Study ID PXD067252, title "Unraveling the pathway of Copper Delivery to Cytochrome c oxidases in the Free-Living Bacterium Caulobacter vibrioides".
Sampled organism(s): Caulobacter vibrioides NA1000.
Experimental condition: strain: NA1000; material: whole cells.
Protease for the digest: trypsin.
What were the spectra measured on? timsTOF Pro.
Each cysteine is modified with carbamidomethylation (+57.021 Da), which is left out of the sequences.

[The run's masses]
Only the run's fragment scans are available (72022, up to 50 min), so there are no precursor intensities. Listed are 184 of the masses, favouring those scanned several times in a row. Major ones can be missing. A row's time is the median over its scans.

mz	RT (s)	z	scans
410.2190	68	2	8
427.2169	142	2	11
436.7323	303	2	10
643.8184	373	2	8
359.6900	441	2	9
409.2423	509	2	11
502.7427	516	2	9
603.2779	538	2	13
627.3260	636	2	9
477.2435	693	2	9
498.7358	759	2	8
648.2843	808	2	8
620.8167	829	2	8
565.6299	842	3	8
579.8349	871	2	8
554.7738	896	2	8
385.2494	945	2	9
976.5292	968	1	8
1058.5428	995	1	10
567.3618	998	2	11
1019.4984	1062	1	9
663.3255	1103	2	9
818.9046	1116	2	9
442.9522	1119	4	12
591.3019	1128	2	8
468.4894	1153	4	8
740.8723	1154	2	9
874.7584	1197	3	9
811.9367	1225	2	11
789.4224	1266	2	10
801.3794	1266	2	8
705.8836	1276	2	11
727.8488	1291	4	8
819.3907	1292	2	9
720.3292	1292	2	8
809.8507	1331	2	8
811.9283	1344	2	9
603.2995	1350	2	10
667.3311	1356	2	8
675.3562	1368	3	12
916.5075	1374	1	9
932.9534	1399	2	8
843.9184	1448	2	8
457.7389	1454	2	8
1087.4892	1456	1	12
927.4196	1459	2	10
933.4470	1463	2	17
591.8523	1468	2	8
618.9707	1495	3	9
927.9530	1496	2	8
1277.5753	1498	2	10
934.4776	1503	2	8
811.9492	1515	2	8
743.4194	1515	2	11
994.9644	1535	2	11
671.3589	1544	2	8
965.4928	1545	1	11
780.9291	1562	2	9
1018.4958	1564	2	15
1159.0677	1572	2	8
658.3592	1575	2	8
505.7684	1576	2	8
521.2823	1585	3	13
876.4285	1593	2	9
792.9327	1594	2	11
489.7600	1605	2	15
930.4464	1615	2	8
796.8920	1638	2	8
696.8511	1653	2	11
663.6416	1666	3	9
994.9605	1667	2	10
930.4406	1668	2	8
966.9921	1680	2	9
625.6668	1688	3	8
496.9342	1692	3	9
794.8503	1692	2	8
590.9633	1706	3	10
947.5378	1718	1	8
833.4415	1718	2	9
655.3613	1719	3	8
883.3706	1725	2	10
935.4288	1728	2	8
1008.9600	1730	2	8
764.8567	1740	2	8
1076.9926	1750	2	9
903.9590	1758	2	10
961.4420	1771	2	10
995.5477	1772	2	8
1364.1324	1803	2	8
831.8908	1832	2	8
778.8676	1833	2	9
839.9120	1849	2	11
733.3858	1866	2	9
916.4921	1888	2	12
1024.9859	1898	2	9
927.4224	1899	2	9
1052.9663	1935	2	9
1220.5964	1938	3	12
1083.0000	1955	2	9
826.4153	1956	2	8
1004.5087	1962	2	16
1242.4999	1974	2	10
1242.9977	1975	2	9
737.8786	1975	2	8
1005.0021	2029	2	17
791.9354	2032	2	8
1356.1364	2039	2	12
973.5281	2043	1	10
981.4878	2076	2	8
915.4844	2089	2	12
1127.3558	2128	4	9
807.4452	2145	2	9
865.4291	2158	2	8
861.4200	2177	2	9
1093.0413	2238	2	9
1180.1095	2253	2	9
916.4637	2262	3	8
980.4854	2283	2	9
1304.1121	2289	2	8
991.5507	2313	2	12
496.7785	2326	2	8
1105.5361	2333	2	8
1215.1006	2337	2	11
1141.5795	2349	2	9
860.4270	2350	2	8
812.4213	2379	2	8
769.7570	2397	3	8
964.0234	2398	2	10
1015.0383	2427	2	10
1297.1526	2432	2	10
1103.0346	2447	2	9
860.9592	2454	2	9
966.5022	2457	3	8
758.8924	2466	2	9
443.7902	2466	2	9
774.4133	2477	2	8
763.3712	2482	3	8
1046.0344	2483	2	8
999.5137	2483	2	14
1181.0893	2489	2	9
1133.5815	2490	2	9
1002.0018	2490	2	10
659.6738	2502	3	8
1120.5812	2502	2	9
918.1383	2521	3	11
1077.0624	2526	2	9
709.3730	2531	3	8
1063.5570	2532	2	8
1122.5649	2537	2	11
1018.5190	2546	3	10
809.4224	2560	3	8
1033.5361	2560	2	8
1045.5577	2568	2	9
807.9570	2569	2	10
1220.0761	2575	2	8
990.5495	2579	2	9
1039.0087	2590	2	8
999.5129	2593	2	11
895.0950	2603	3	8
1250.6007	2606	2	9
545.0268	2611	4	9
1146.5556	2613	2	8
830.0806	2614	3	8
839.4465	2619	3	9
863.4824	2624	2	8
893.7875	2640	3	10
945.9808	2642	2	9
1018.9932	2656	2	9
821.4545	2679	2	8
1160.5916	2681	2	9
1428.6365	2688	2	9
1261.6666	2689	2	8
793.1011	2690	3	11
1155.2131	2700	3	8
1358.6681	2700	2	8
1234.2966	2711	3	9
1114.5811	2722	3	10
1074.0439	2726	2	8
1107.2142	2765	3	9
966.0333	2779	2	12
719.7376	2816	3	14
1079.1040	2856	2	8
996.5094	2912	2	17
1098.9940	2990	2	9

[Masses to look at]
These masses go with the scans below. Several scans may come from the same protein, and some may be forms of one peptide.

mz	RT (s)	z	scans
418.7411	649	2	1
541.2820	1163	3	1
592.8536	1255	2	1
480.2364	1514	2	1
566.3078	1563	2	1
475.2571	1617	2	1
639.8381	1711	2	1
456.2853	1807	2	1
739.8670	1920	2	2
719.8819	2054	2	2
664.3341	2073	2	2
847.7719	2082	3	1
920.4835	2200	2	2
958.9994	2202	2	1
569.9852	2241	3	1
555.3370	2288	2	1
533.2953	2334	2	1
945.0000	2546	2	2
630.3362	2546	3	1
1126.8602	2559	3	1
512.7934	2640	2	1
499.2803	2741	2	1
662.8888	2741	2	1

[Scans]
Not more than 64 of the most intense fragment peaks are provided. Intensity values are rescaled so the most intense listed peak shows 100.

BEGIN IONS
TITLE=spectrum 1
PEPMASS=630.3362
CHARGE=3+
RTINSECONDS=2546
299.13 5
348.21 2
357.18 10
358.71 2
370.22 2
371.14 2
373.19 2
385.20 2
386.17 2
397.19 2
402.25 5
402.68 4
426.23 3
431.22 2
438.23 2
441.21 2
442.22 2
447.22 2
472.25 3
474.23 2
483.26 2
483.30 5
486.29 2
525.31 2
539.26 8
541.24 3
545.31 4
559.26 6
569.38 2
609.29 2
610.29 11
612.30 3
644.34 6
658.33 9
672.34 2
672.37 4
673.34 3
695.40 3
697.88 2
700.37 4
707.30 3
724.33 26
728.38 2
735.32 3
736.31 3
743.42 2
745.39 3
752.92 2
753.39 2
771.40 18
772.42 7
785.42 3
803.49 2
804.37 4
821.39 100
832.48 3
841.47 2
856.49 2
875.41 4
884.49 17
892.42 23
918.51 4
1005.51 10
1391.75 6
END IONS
Best match: VLLGEGMAILAPNANSYR
Conf.: 90%
Source protein: Glutamine synthetase (glnA3, A0A0H3CCN7)
Fragment assignments: 357.18 is int(LGEG), 373.19 is int(GMAI), 402.68 is y7-NH3++, 539.26 is y4, 610.29 is y5, 672.37 is a7, 700.37 is b7, 707.30 is y6-NH3, 724.33 is y6, 753.39 is b8-H2O, 771.40 is b8, 804.37 is y7-NH3, 821.39 is y7, 856.49 is a9, 884.49 is b9, 892.42 is y8, 1005.51 is y9

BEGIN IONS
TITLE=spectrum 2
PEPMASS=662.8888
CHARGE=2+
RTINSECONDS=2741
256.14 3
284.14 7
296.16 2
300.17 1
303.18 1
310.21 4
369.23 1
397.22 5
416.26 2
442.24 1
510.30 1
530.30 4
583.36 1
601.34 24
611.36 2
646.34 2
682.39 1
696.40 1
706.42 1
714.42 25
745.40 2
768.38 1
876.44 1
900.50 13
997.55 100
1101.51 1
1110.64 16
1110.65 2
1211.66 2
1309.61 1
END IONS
Best match: ITLPWIANLGAR
Conf.: 99%
Source protein: Long-chain fatty acid transport protein (CCNA_02179, A0A0H3CA13)
Fragment assignments: 256.14 is int(PW-CO), 284.14 is int(PW), 303.18 is y3, 310.21 is b3-H2O, 397.22 is int(LPW), 416.26 is y4, 442.24 is y8-NH3++, 510.30 is int(LPWI), 530.30 is y5, 583.36 is a5, 601.34 is y6, 611.36 is b5, 706.42 is b6-H2O, 714.42 is y7, 900.50 is y8, 997.55 is y9, 1110.64 is y10

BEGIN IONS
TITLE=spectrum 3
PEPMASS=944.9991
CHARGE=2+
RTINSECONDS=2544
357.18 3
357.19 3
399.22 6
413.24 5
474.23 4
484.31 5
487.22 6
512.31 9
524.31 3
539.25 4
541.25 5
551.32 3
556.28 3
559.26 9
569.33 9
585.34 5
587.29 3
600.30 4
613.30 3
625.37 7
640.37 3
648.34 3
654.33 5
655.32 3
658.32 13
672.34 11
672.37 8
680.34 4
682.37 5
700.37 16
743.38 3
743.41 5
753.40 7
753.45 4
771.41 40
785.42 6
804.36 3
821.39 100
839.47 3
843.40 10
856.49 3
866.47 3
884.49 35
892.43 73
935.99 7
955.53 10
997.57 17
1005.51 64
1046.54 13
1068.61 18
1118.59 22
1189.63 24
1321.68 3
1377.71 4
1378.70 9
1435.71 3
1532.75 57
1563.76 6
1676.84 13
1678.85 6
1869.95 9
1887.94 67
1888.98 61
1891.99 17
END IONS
Same neutral mass as scan 1, at another charge and at about the same time. Recurring here: that scan's b7, b8, b9, y4, y7, y8 and y9.
Best match: VLLGEGMAILAPNANSYR
Conf.: 99%
Source protein: Glutamine synthetase (glnA3, A0A0H3CCN7)
Fragment assignments: 357.18 is int(LGEG), 413.24 is int(LLGE), 484.31 is a5, 512.31 is b5, 539.25 is y4, 551.32 is b6-H2O, 569.33 is b6, 672.37 is a7, 680.34 is y13-H2O++, 700.37 is b7, 743.41 is a8, 753.40 is b8-H2O, 771.41 is b8, 804.36 is y7-NH3, 821.39 is y7, 856.49 is a9, 866.47 is b9-H2O, 884.49 is b9, 892.43 is y8, 935.99 is p-H2O++, 997.57 is b10, 1005.51 is y9, 1068.61 is b11, 1118.59 is y10, 1189.63 is y11, 1563.76 is y15, 1676.84 is y16
Probably co-isolated: WGLPPEYPMVAPAYAAR, 2+, precursor 944.97. Ions: 357.19 is b3, 648.34 is y6, 843.40 is b7, 1046.54 is y10, 1532.75 is y14

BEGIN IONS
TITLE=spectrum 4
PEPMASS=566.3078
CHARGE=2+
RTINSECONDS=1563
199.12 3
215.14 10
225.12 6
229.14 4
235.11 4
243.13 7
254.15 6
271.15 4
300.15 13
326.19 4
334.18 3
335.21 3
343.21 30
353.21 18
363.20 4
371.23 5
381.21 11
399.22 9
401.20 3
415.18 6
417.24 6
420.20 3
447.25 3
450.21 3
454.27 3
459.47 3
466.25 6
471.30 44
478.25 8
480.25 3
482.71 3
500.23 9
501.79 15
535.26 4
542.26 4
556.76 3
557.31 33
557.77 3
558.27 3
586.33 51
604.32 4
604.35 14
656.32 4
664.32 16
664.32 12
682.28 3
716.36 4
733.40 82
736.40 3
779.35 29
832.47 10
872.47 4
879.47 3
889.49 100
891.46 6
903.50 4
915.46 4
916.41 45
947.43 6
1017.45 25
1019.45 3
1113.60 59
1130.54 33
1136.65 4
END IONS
Best match: ELGVFDKPAR
Conf.: 99%
Source protein: Probable multidrug resistance protein NorM (norM, P58163)
Fragment assignments: 215.14 is a2, 225.12 is b2-H2O, 243.13 is b2, 300.15 is b3, 343.21 is y3, 381.21 is b4-H2O, 399.22 is b4, 454.27 is y4-NH3, 471.30 is y4, 501.79 is y9++, 557.31 is p-H2O++, 586.33 is y5, 716.36 is y6-NH3, 733.40 is y6, 832.47 is y7, 872.47 is y8-NH3, 889.49 is y8

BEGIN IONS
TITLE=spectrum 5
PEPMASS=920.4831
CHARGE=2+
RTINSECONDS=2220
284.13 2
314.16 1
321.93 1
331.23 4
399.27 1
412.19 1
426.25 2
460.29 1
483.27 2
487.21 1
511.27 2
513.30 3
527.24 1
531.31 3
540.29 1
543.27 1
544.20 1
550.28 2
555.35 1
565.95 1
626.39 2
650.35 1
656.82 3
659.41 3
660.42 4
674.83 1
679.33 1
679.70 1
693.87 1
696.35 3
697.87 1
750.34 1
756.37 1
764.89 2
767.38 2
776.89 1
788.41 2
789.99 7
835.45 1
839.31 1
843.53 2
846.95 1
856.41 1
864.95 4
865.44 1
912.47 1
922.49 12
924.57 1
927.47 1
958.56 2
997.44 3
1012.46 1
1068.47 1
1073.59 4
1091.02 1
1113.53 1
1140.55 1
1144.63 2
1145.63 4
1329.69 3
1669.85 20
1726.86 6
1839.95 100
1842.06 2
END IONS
Best match: LGPWGGQADDALKAELAK
Conf.: 99%
Source protein: Aminobenzoyl-glutamate transport protein (CCNA_00782, A0A0H3C6A0)
Fragment assignments: 331.23 is y3, 483.27 is a5, 511.27 is b5, 513.30 is y5-H2O, 531.31 is y5, 550.28 is b6-H2O, 659.41 is y6, 679.33 is b7-NH3, 693.87 is y14++, 696.35 is b7, 767.38 is b8, 843.53 is y8, 958.56 is y9, 997.44 is b10, 1068.47 is b11, 1073.59 is y10, 1144.63 is y11, 1329.69 is y13, 1669.85 is y16, 1726.86 is y17, 1839.95 is p

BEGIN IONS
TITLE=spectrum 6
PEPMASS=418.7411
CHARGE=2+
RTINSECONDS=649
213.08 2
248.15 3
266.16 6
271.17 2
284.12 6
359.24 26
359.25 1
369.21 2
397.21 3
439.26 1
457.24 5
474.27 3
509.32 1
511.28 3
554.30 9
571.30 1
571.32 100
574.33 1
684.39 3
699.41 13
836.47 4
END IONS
Best match: HKPDALR
Conf.: 99%
Source protein: Glutamine synthetase (glnA3, A0A0H3CCN7)
Fragment assignments: 213.08 is int(PD), 248.15 is b2-H2O, 266.16 is b2, 271.17 is y2-NH3, 284.12 is int(PDA), 359.24 is y3, 397.21 is int(PDAL), 457.24 is y4-NH3, 474.27 is y4, 554.30 is y5-NH3, 571.32 is y5, 699.41 is y6, 836.47 is p

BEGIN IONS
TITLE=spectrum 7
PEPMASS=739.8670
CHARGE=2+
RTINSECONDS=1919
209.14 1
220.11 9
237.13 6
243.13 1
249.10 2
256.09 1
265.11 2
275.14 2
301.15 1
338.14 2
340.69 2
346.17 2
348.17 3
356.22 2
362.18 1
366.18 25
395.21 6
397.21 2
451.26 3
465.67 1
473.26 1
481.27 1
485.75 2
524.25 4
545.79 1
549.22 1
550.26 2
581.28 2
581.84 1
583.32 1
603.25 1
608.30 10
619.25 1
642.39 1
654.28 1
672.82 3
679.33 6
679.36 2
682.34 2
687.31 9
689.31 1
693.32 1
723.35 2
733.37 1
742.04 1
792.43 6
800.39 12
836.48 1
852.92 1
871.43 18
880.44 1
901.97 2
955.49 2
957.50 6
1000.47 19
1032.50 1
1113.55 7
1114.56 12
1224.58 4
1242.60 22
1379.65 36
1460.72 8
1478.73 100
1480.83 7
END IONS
Best match: VHELEAIYEYGR
Conf.: 99%
Source protein: Glutamine synthetase (glnA3, A0A0H3CCN7)
Fragment assignments: 209.14 is a2, 237.13 is b2, 243.13 is int(EL), 348.17 is b3-H2O, 366.18 is b3, 395.21 is y3, 524.25 is y4, 608.30 is b5, 687.31 is y5, 792.43 is b7, 800.39 is y6, 871.43 is y7, 955.49 is b8, 1000.47 is y8, 1113.55 is y9, 1224.58 is y10-H2O, 1242.60 is y10, 1379.65 is y11, 1478.73 is p

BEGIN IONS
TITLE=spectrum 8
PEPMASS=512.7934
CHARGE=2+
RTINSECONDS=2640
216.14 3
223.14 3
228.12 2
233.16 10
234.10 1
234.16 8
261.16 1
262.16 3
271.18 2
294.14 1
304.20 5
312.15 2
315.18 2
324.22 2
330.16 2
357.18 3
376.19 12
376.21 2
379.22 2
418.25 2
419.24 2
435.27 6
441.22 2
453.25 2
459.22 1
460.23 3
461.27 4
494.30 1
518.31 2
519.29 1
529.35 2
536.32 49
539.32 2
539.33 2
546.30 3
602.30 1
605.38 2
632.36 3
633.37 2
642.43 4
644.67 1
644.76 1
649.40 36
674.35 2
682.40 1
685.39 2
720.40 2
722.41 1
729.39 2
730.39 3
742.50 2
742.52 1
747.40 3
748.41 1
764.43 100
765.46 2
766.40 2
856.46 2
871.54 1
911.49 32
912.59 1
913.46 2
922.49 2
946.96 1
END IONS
Best match: LFDITFIR
Conf.: 99%
Source protein: Conserved hypothetical membrane protein (CCNA_00490, A0A0H3C3V2)
Fragment assignments: 233.16 is a2, 261.16 is b2, 271.18 is y2-NH3, 330.16 is int(DIT), 376.19 is b3, 418.25 is y3-NH3, 435.27 is y3, 519.29 is y4-NH3, 536.32 is y4, 649.40 is y5, 747.40 is y6-NH3, 764.43 is y6, 911.49 is y7

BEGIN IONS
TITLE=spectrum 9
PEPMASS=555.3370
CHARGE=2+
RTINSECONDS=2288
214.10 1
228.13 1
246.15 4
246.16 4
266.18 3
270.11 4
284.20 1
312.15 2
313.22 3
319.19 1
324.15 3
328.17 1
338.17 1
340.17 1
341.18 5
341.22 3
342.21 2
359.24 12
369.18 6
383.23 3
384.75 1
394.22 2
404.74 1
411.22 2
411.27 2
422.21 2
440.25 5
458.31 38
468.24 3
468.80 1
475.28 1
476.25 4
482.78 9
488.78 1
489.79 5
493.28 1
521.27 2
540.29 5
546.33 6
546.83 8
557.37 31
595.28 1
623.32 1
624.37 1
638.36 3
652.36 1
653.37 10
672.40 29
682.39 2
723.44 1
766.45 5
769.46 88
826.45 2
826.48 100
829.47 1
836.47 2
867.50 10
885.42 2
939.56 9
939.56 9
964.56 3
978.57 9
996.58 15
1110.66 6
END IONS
Best match: LGLGPDVVLAR
Conf.: 99%
Source protein: Alpha-methylacyl-CoA racemase (CCNA_01917, A0A0H3C7Q8)
Fragment assignments: 228.13 is int(GLG), 246.15 is y2, 266.18 is b3-H2O, 270.11 is int(GPD), 284.20 is b3, 341.22 is b4, 342.21 is y3-NH3, 359.24 is y3, 369.18 is int(GPDV), 404.74 is y8-H2O++, 411.22 is int(PDVV), 458.31 is y4, 489.79 is y10-H2O++, 546.33 is p-H2O++, 546.83 is p-NH3++, 557.37 is y5, 624.37 is a7, 652.36 is b7, 672.40 is y6, 769.46 is y7, 826.48 is y8, 939.56 is y9, 978.57 is y10-H2O, 996.58 is y10

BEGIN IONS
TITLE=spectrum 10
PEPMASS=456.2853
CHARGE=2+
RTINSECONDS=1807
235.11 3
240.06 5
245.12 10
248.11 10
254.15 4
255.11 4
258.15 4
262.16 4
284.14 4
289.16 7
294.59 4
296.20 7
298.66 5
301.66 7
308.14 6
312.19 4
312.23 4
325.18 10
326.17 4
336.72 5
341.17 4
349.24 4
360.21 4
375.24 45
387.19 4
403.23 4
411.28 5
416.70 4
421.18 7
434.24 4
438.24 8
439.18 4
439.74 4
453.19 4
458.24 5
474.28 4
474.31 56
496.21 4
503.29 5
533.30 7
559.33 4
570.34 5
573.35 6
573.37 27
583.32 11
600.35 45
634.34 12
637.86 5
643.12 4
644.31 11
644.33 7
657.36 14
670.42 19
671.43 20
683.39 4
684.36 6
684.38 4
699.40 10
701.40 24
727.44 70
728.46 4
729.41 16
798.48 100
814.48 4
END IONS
Best match: LAGPVVLSR
Conf.: 99%
Source protein: Probable multidrug resistance protein NorM (norM, P58163)
Fragment assignments: 245.12 is y2-NH3, 262.16 is y2, 296.20 is int(PVV), 375.24 is y3, 474.31 is y4, 573.37 is y5, 670.42 is y6, 727.44 is y7, 798.48 is y8

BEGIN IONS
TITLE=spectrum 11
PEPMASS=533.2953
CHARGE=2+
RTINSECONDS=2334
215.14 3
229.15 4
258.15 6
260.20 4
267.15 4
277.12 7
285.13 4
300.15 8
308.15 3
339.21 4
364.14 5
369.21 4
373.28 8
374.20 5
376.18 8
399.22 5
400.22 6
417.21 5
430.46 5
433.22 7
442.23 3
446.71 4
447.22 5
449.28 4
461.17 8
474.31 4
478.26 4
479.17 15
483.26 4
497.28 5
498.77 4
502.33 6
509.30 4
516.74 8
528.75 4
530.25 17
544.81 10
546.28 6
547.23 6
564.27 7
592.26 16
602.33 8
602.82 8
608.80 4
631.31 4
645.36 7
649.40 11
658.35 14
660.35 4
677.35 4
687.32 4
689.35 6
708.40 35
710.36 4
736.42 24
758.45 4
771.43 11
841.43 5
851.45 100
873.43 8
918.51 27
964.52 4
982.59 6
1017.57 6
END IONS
Best match: TLDSFELLK
Conf.: 99%
Source protein: Small-conductance mechanosensitive channel (CCNA_03095, A0A0H3CBE1)
Fragment assignments: 215.14 is b2, 260.20 is y2, 373.28 is y3, 417.21 is b4, 479.17 is int(DSFE), 502.33 is y4, 564.27 is b5, 649.40 is y5, 736.42 is y6, 851.45 is y7, 964.52 is y8

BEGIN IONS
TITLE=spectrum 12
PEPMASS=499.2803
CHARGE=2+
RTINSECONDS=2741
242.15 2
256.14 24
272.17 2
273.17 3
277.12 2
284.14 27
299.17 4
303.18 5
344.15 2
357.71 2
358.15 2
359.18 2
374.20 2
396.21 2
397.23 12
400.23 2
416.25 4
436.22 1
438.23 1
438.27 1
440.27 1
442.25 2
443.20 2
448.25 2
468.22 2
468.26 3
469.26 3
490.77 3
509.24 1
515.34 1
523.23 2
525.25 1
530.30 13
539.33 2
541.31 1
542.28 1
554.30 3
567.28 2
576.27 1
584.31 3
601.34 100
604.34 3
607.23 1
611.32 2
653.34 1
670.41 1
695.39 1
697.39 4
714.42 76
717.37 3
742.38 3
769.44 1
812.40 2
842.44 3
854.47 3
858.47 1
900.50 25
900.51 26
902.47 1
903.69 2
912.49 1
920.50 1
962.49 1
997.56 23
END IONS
Compared with scan 2, the neutral mass is about 327.22 Da lighter. The peaks in common include scan 2's y3, y4, y5, y6, y7 and y8. Shifted by that mass: scan 2's b5 to 284.14 (b2 here).
Best match: PWIANLGAR
Conf.: 99%
Source protein: Long-chain fatty acid transport protein (CCNA_02179, A0A0H3CA13)
Fragment assignments: 242.15 is int(LGA), 256.14 is a2, 284.14 is b2, 299.17 is int(IAN), 303.18 is y3, 357.71 is y7++, 397.23 is b3, 416.25 is y4, 440.27 is a4, 442.25 is y8-NH3++, 468.26 is b4, 490.77 is p-NH3++, 530.30 is y5, 584.31 is y6-NH3, 601.34 is y6, 695.39 is b6, 697.39 is y7-NH3, 714.42 is y7, 900.50 is y8, 997.56 is p

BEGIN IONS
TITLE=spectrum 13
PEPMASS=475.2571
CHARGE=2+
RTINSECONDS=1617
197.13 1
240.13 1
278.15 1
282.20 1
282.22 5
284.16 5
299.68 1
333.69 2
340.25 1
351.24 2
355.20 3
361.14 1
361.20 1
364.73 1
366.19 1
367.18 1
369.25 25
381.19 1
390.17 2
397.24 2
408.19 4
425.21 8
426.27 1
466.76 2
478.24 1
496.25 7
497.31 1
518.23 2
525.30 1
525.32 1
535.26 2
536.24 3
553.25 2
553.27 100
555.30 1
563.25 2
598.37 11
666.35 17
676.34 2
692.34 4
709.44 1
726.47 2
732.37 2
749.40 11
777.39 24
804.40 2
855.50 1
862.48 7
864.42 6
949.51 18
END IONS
Best match: SLT(-h2o)IGASYR
Conf.: 90%
Source protein: Long-chain fatty acid transport protein (CCNA_02179, A0A0H3CA13)
Fragment assignments: 197.13 is int(LT(-h2o)), 284.16 is b3, 333.69 is y6++, 366.19 is y7-H2O++, 369.25 is a4, 397.24 is b4, 408.19 is y3-NH3, 425.21 is y3, 478.24 is y4-H2O, 496.25 is y4, 497.31 is a6, 525.30 is b6, 535.26 is y5-H2O, 536.24 is y5-NH3, 553.27 is y5, 666.35 is y6, 732.37 is y7-NH3, 749.40 is y7, 862.48 is y8, 949.51 is p

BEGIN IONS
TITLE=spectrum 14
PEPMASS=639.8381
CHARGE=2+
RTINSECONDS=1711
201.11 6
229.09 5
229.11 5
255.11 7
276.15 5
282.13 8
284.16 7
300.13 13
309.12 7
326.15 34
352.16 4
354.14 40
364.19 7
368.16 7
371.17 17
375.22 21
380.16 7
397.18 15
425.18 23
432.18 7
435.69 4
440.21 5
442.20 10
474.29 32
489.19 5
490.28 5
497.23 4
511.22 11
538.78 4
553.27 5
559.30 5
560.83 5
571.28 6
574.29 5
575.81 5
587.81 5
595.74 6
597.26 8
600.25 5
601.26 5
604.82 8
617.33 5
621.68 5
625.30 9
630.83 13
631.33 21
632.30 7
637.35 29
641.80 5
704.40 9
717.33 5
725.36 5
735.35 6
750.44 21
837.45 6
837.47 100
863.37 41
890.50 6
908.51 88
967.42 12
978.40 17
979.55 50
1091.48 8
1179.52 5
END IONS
Best match: AGGNAASLYVVEK
Conf.: 99%
Source protein: Small-conductance mechanosensitive channel (CCNA_03095, A0A0H3CBE1)
Fragment assignments: 229.09 is int(GGN), 276.15 is y2, 300.13 is b4, 354.14 is b5-NH3, 371.17 is b5, 375.22 is y3, 425.18 is b6-NH3, 442.20 is b6, 474.29 is y4, 490.28 is y9++, 538.78 is y10-NH3++, 575.81 is y11++, 625.30 is b8-NH3, 630.83 is p-H2O++, 631.33 is p-NH3++, 637.35 is y5, 750.44 is y6, 837.47 is y7, 890.50 is y8-H2O, 908.51 is y8, 979.55 is y9

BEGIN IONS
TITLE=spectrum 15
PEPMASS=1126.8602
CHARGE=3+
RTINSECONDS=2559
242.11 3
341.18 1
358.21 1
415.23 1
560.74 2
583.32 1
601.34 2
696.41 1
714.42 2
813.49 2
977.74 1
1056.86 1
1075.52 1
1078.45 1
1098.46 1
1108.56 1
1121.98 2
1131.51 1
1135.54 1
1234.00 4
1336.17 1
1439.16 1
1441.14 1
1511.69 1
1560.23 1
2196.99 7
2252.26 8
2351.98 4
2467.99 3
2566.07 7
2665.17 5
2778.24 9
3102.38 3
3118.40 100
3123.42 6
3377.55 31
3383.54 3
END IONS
Best match: FLPGSVLVVDTNGADCEDTGLVWEDGDADRR
Conf.: 90%
Source protein: Glutamine synthetase (glnA3, A0A0H3CCN7)
Fragment assignments: 242.11 is int(PGS), 341.18 is int(PGSV), 358.21 is b3, 415.23 is b4, 583.32 is b6-H2O, 601.34 is b6, 696.41 is b7-H2O, 714.42 is b7, 813.49 is b8, 1234.00 is y22++, 1439.16 is y26++, 2351.98 is y21, 2566.07 is y23, 2665.17 is y24, 2778.24 is y25, 3118.40 is y29

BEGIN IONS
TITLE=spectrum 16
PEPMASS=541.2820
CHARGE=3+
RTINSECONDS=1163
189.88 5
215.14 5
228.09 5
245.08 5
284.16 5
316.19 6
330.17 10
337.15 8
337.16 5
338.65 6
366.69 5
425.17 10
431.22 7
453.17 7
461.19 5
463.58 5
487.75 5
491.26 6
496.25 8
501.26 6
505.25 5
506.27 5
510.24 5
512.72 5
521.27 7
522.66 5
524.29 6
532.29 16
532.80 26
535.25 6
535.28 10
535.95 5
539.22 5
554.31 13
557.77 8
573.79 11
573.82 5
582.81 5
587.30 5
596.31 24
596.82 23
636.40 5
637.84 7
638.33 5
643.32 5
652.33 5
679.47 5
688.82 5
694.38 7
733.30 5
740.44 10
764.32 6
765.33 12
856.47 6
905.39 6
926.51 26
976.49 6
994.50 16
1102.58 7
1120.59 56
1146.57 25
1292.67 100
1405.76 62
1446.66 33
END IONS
Best match: DTITAGHADSHQLKK
Conf.: 99%
Source protein: Amino acid transporter (CCNA_00435, A0A0H3C3Q5)
Fragment assignments: 215.14 is int(TI), 316.19 is int(TIT), 330.17 is b3, 337.16 is int(AGHA), 431.22 is b4, 532.29 is y9++, 535.28 is p-H2O+++, 587.30 is y11-H2O++, 596.31 is y11++, 637.84 is y12-H2O++, 638.33 is y12-NH3++, 694.38 is y13-H2O++, 740.44 is y6, 926.51 is y8, 1102.58 is y10-H2O, 1120.59 is y10, 1292.67 is y12, 1405.76 is y13

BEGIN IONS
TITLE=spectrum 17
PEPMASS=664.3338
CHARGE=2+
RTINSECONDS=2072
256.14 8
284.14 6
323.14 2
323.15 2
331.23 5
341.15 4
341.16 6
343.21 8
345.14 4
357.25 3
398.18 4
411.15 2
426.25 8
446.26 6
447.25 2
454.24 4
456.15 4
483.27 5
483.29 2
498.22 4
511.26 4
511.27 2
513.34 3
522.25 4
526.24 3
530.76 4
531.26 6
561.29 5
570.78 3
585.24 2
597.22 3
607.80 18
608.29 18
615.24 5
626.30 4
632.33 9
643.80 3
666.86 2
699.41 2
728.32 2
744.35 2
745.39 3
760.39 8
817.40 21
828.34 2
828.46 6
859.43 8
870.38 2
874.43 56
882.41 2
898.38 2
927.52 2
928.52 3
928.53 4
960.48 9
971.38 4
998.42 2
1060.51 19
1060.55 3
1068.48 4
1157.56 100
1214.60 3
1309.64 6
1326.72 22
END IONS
Against scan 5, the neutral mass is about 512.30 Da lighter. Recurring here: that scan's b5 and b11. Moved by the same mass: that scan's y8 to 331.23 (y3 here), y9 to 446.26 (y4 here), y10 to 561.29 (y5 here), y11 to 632.33 (y6 here), y13 to 817.40 (y8 here).
Best match: LGPWGGQADDALK
Conf.: 99%
Source protein: Aminobenzoyl-glutamate transport protein (CCNA_00782, A0A0H3C6A0)
Fragment assignments: 331.23 is y3, 341.16 is int(GPW), 398.18 is int(GPWG), 426.25 is a4, 446.26 is y4, 454.24 is b4, 483.27 is a5, 511.27 is b5, 522.25 is y10-NH3++, 526.24 is int(PWGGQ), 530.76 is y10++, 561.29 is y5, 570.78 is y11-NH3++, 607.80 is y12++, 608.29 is y12++ isotope, 632.33 is y6, 760.39 is y7, 817.40 is y8, 874.43 is y9, 882.41 is b9, 1060.51 is y10, 1068.48 is b11, 1157.56 is y11, 1214.60 is y12

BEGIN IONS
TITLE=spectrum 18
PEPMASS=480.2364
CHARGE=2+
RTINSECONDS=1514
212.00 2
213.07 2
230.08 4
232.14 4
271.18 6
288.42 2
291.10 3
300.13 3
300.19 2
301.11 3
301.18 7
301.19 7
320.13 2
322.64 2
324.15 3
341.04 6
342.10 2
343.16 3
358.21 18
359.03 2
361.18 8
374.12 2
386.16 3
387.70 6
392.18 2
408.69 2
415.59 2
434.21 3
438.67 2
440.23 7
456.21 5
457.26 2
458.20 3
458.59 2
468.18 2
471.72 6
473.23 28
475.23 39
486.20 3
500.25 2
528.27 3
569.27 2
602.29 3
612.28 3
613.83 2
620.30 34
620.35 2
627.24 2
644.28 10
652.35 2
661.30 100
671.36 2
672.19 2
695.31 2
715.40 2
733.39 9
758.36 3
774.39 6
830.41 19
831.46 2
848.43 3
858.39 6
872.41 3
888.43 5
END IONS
Best match: AGGLWNEGR
Conf.: 99%
Source protein: Alpha-methylacyl-CoA racemase (CCNA_01917, A0A0H3C7Q8)
Fragment assignments: 301.11 is int(NEG), 322.64 is y5-NH3++, 387.70 is y6++, 458.20 is y4-NH3, 471.72 is p-NH3++, 475.23 is y4, 644.28 is y5-NH3, 661.30 is y5, 774.39 is y6, 888.43 is y8

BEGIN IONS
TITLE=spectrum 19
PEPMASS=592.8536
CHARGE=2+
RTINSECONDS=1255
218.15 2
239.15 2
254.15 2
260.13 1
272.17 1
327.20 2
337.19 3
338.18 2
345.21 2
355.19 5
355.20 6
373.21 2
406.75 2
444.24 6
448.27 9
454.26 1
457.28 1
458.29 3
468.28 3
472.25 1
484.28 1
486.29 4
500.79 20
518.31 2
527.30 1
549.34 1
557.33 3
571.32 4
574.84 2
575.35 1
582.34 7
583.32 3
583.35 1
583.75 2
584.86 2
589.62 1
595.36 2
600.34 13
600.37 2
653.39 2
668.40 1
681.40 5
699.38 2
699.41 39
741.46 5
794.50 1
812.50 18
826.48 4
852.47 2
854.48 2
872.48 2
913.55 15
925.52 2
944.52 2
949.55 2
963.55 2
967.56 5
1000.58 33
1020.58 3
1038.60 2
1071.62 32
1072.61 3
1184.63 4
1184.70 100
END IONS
Best match: not identified

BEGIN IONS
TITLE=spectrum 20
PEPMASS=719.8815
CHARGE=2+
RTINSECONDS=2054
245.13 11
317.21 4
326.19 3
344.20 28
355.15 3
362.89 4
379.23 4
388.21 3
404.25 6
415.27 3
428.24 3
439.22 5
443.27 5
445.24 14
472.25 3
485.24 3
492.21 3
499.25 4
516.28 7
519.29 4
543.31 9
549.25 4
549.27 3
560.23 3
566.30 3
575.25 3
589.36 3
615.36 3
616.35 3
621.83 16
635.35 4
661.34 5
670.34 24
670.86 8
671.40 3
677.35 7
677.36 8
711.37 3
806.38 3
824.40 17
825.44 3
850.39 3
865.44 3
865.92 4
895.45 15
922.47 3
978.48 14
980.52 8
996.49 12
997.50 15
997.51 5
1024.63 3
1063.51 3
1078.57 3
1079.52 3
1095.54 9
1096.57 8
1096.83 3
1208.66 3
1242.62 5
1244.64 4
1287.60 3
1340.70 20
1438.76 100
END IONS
Best match: VPFVTAFGTDKEK
Conf.: 99%
Source protein: Small-conductance mechanosensitive channel (CCNA_03095, A0A0H3CBE1)
Fragment assignments: 326.19 is b3-H2O, 344.20 is b3, 404.25 is y3, 439.22 is y8-H2O++, 443.27 is b4, 516.28 is int(PFVTA), 519.29 is y4, 615.36 is b6, 621.83 is y11++, 661.34 is y12-H2O++, 670.34 is y12++, 677.35 is y6, 711.37 is p-NH3++, 824.40 is y7, 895.45 is y8, 978.48 is y9-H2O, 996.49 is y9, 997.50 is y9 isotope, 1242.62 is y11, 1438.76 is p

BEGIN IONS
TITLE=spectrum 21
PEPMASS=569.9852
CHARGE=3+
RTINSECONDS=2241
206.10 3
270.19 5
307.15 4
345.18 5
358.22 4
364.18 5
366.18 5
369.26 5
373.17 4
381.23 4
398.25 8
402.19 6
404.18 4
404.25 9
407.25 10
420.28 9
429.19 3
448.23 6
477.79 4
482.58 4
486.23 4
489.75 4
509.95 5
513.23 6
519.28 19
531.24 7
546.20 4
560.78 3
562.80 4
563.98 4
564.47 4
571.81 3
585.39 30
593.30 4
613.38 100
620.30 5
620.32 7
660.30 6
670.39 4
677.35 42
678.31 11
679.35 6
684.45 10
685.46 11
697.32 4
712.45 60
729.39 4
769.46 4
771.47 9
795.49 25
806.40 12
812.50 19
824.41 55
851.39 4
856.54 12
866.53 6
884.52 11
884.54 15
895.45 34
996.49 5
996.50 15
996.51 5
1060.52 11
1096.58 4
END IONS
Compared with scan 20, the neutral mass is about 269.19 Da heavier. Shared peaks include scan 20's y3, y4, y6, y7, y8 and y9. Moved by the same mass: scan 20's b3 to 613.38 (b5 here), b4 to 712.45 (b6 here), b6 to 884.54 (b8 here).
Best match: LRVPFVTAFGTDKEK
Conf.: 99%
Source protein: Small-conductance mechanosensitive channel (CCNA_03095, A0A0H3CBE1)
Fragment assignments: 270.19 is b2, 345.18 is int(TDK), 369.26 is b3, 373.17 is int(DKE), 398.25 is b7-H2O++, 404.25 is y3, 407.25 is b7++, 448.23 is y8++, 489.75 is y9-H2O++, 519.28 is y4, 563.98 is p-H2O+++, 585.39 is a5, 613.38 is b5, 620.32 is y5, 677.35 is y6, 684.45 is a6, 712.45 is b6, 795.49 is b7-H2O, 806.40 is y7-H2O, 824.41 is y7, 856.54 is a8, 866.53 is b8-H2O, 884.54 is b8, 895.45 is y8, 996.50 is y9

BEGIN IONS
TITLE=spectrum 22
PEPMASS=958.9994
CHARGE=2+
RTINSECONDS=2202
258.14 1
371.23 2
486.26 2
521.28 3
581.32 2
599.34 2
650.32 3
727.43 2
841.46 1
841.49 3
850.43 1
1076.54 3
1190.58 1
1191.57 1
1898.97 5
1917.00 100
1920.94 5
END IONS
Best match: SVALDLKNPESIETCLK
Conf.: 99%
Source protein: Alpha-methylacyl-CoA racemase (CCNA_01917, A0A0H3C7Q8)
Fragment assignments: 258.14 is b3, 371.23 is b4, 486.26 is b5, 521.28 is y4, 581.32 is b6-H2O, 599.34 is b6, 650.32 is y5, 727.43 is b7, 841.49 is b8, 850.43 is y7, 1076.54 is y9, 1190.58 is y10, 1917.00 is p

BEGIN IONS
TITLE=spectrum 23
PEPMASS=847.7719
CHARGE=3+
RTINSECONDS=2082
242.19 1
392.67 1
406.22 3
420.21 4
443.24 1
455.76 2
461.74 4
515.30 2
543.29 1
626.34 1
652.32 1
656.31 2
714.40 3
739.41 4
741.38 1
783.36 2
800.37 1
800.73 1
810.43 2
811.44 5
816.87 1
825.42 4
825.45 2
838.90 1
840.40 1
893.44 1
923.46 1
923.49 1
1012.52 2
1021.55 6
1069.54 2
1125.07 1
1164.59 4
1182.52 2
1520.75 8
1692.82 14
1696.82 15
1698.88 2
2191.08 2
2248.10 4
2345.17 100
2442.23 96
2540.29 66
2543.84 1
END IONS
Best match: no reliable match

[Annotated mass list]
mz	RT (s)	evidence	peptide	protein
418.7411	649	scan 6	HKPDALR	glnA3
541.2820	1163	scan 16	DTITAGHADSHQLKK	Amino acid transporter (A0A0H3C3Q5)
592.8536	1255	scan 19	unknown	-
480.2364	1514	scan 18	AGGLWNEGR	Alpha-methylacyl-CoA racemase (A0A0H3C7Q8)
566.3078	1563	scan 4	ELGVFDKPAR	norM
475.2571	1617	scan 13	SLT(-h2o)IGASYR	Long-chain fatty acid transport protein (A0A0H3CA13)
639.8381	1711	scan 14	AGGNAASLYVVEK	Small-conductance mechanosensitive channel (A0A0H3CBE1)
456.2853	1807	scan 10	LAGPVVLSR	norM
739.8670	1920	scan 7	VHELEAIYEYGR	glnA3
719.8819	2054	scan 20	VPFVTAFGTDKEK	Small-conductance mechanosensitive channel (A0A0H3CBE1)
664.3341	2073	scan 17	LGPWGGQADDALK	Aminobenzoyl-glutamate transport protein (A0A0H3C6A0)
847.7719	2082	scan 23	unknown	-
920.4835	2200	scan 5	LGPWGGQADDALKAELAK	Aminobenzoyl-glutamate transport protein (A0A0H3C6A0)
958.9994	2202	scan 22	SVALDLKNPESIETCLK	Alpha-methylacyl-CoA racemase (A0A0H3C7Q8)
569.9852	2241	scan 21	LRVPFVTAFGTDKEK	Small-conductance mechanosensitive channel (A0A0H3CBE1)
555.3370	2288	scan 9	LGLGPDVVLAR	Alpha-methylacyl-CoA racemase (A0A0H3C7Q8)
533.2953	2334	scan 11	TLDSFELLK	Small-conductance mechanosensitive channel (A0A0H3CBE1)
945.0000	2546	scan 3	VLLGEGMAILAPNANSYR	glnA3
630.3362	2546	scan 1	VLLGEGMAILAPNANSYR	glnA3
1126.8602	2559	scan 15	FLPGSVLVVDTNGADCEDTGLVWEDGDADRR	glnA3
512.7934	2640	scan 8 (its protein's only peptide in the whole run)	LFDITFIR	Conserved hypothetical membrane protein (A0A0H3C3V2) (rests on one peptide)
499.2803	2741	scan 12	PWIANLGAR	Long-chain fatty acid transport protein (A0A0H3CA13)
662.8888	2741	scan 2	ITLPWIANLGAR	Long-chain fatty acid transport protein (A0A0H3CA13)

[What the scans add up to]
- Scans 1, 3, 6, 7 and 15: 4 peptides of Glutamine synthetase (glnA3, A0A0H3CCN7). These scans cover residues 42-84, 222-228 and 301-318 of its 460 residues.
- Scans 2, 12 and 13: 3 peptides of Long-chain fatty acid transport protein (CCNA_02179, A0A0H3CA13). These scans cover residues 231-239 and 273-284 of its 432 residues.
- Scans 4 and 10: 2 peptides of Probable multidrug resistance protein NorM (norM, P58163). These scans cover residues 35-43 and 241-250 of its 471 residues.
- Scans 5 and 17: 2 peptides of Aminobenzoyl-glutamate transport protein (CCNA_00782, A0A0H3C6A0). These scans cover residues 256-273 of its 539 residues.
- Scans 9, 18 and 22: 3 peptides of Alpha-methylacyl-CoA racemase (CCNA_01917, A0A0H3C7Q8). These scans cover residues 57-73, 93-103 and 204-212 of its 375 residues.
- Scans 11, 14, 20 and 21: 4 peptides of Small-conductance mechanosensitive channel (CCNA_03095, A0A0H3CBE1). These scans cover residues 8-16, 55-67 and 184-198 of its 341 residues.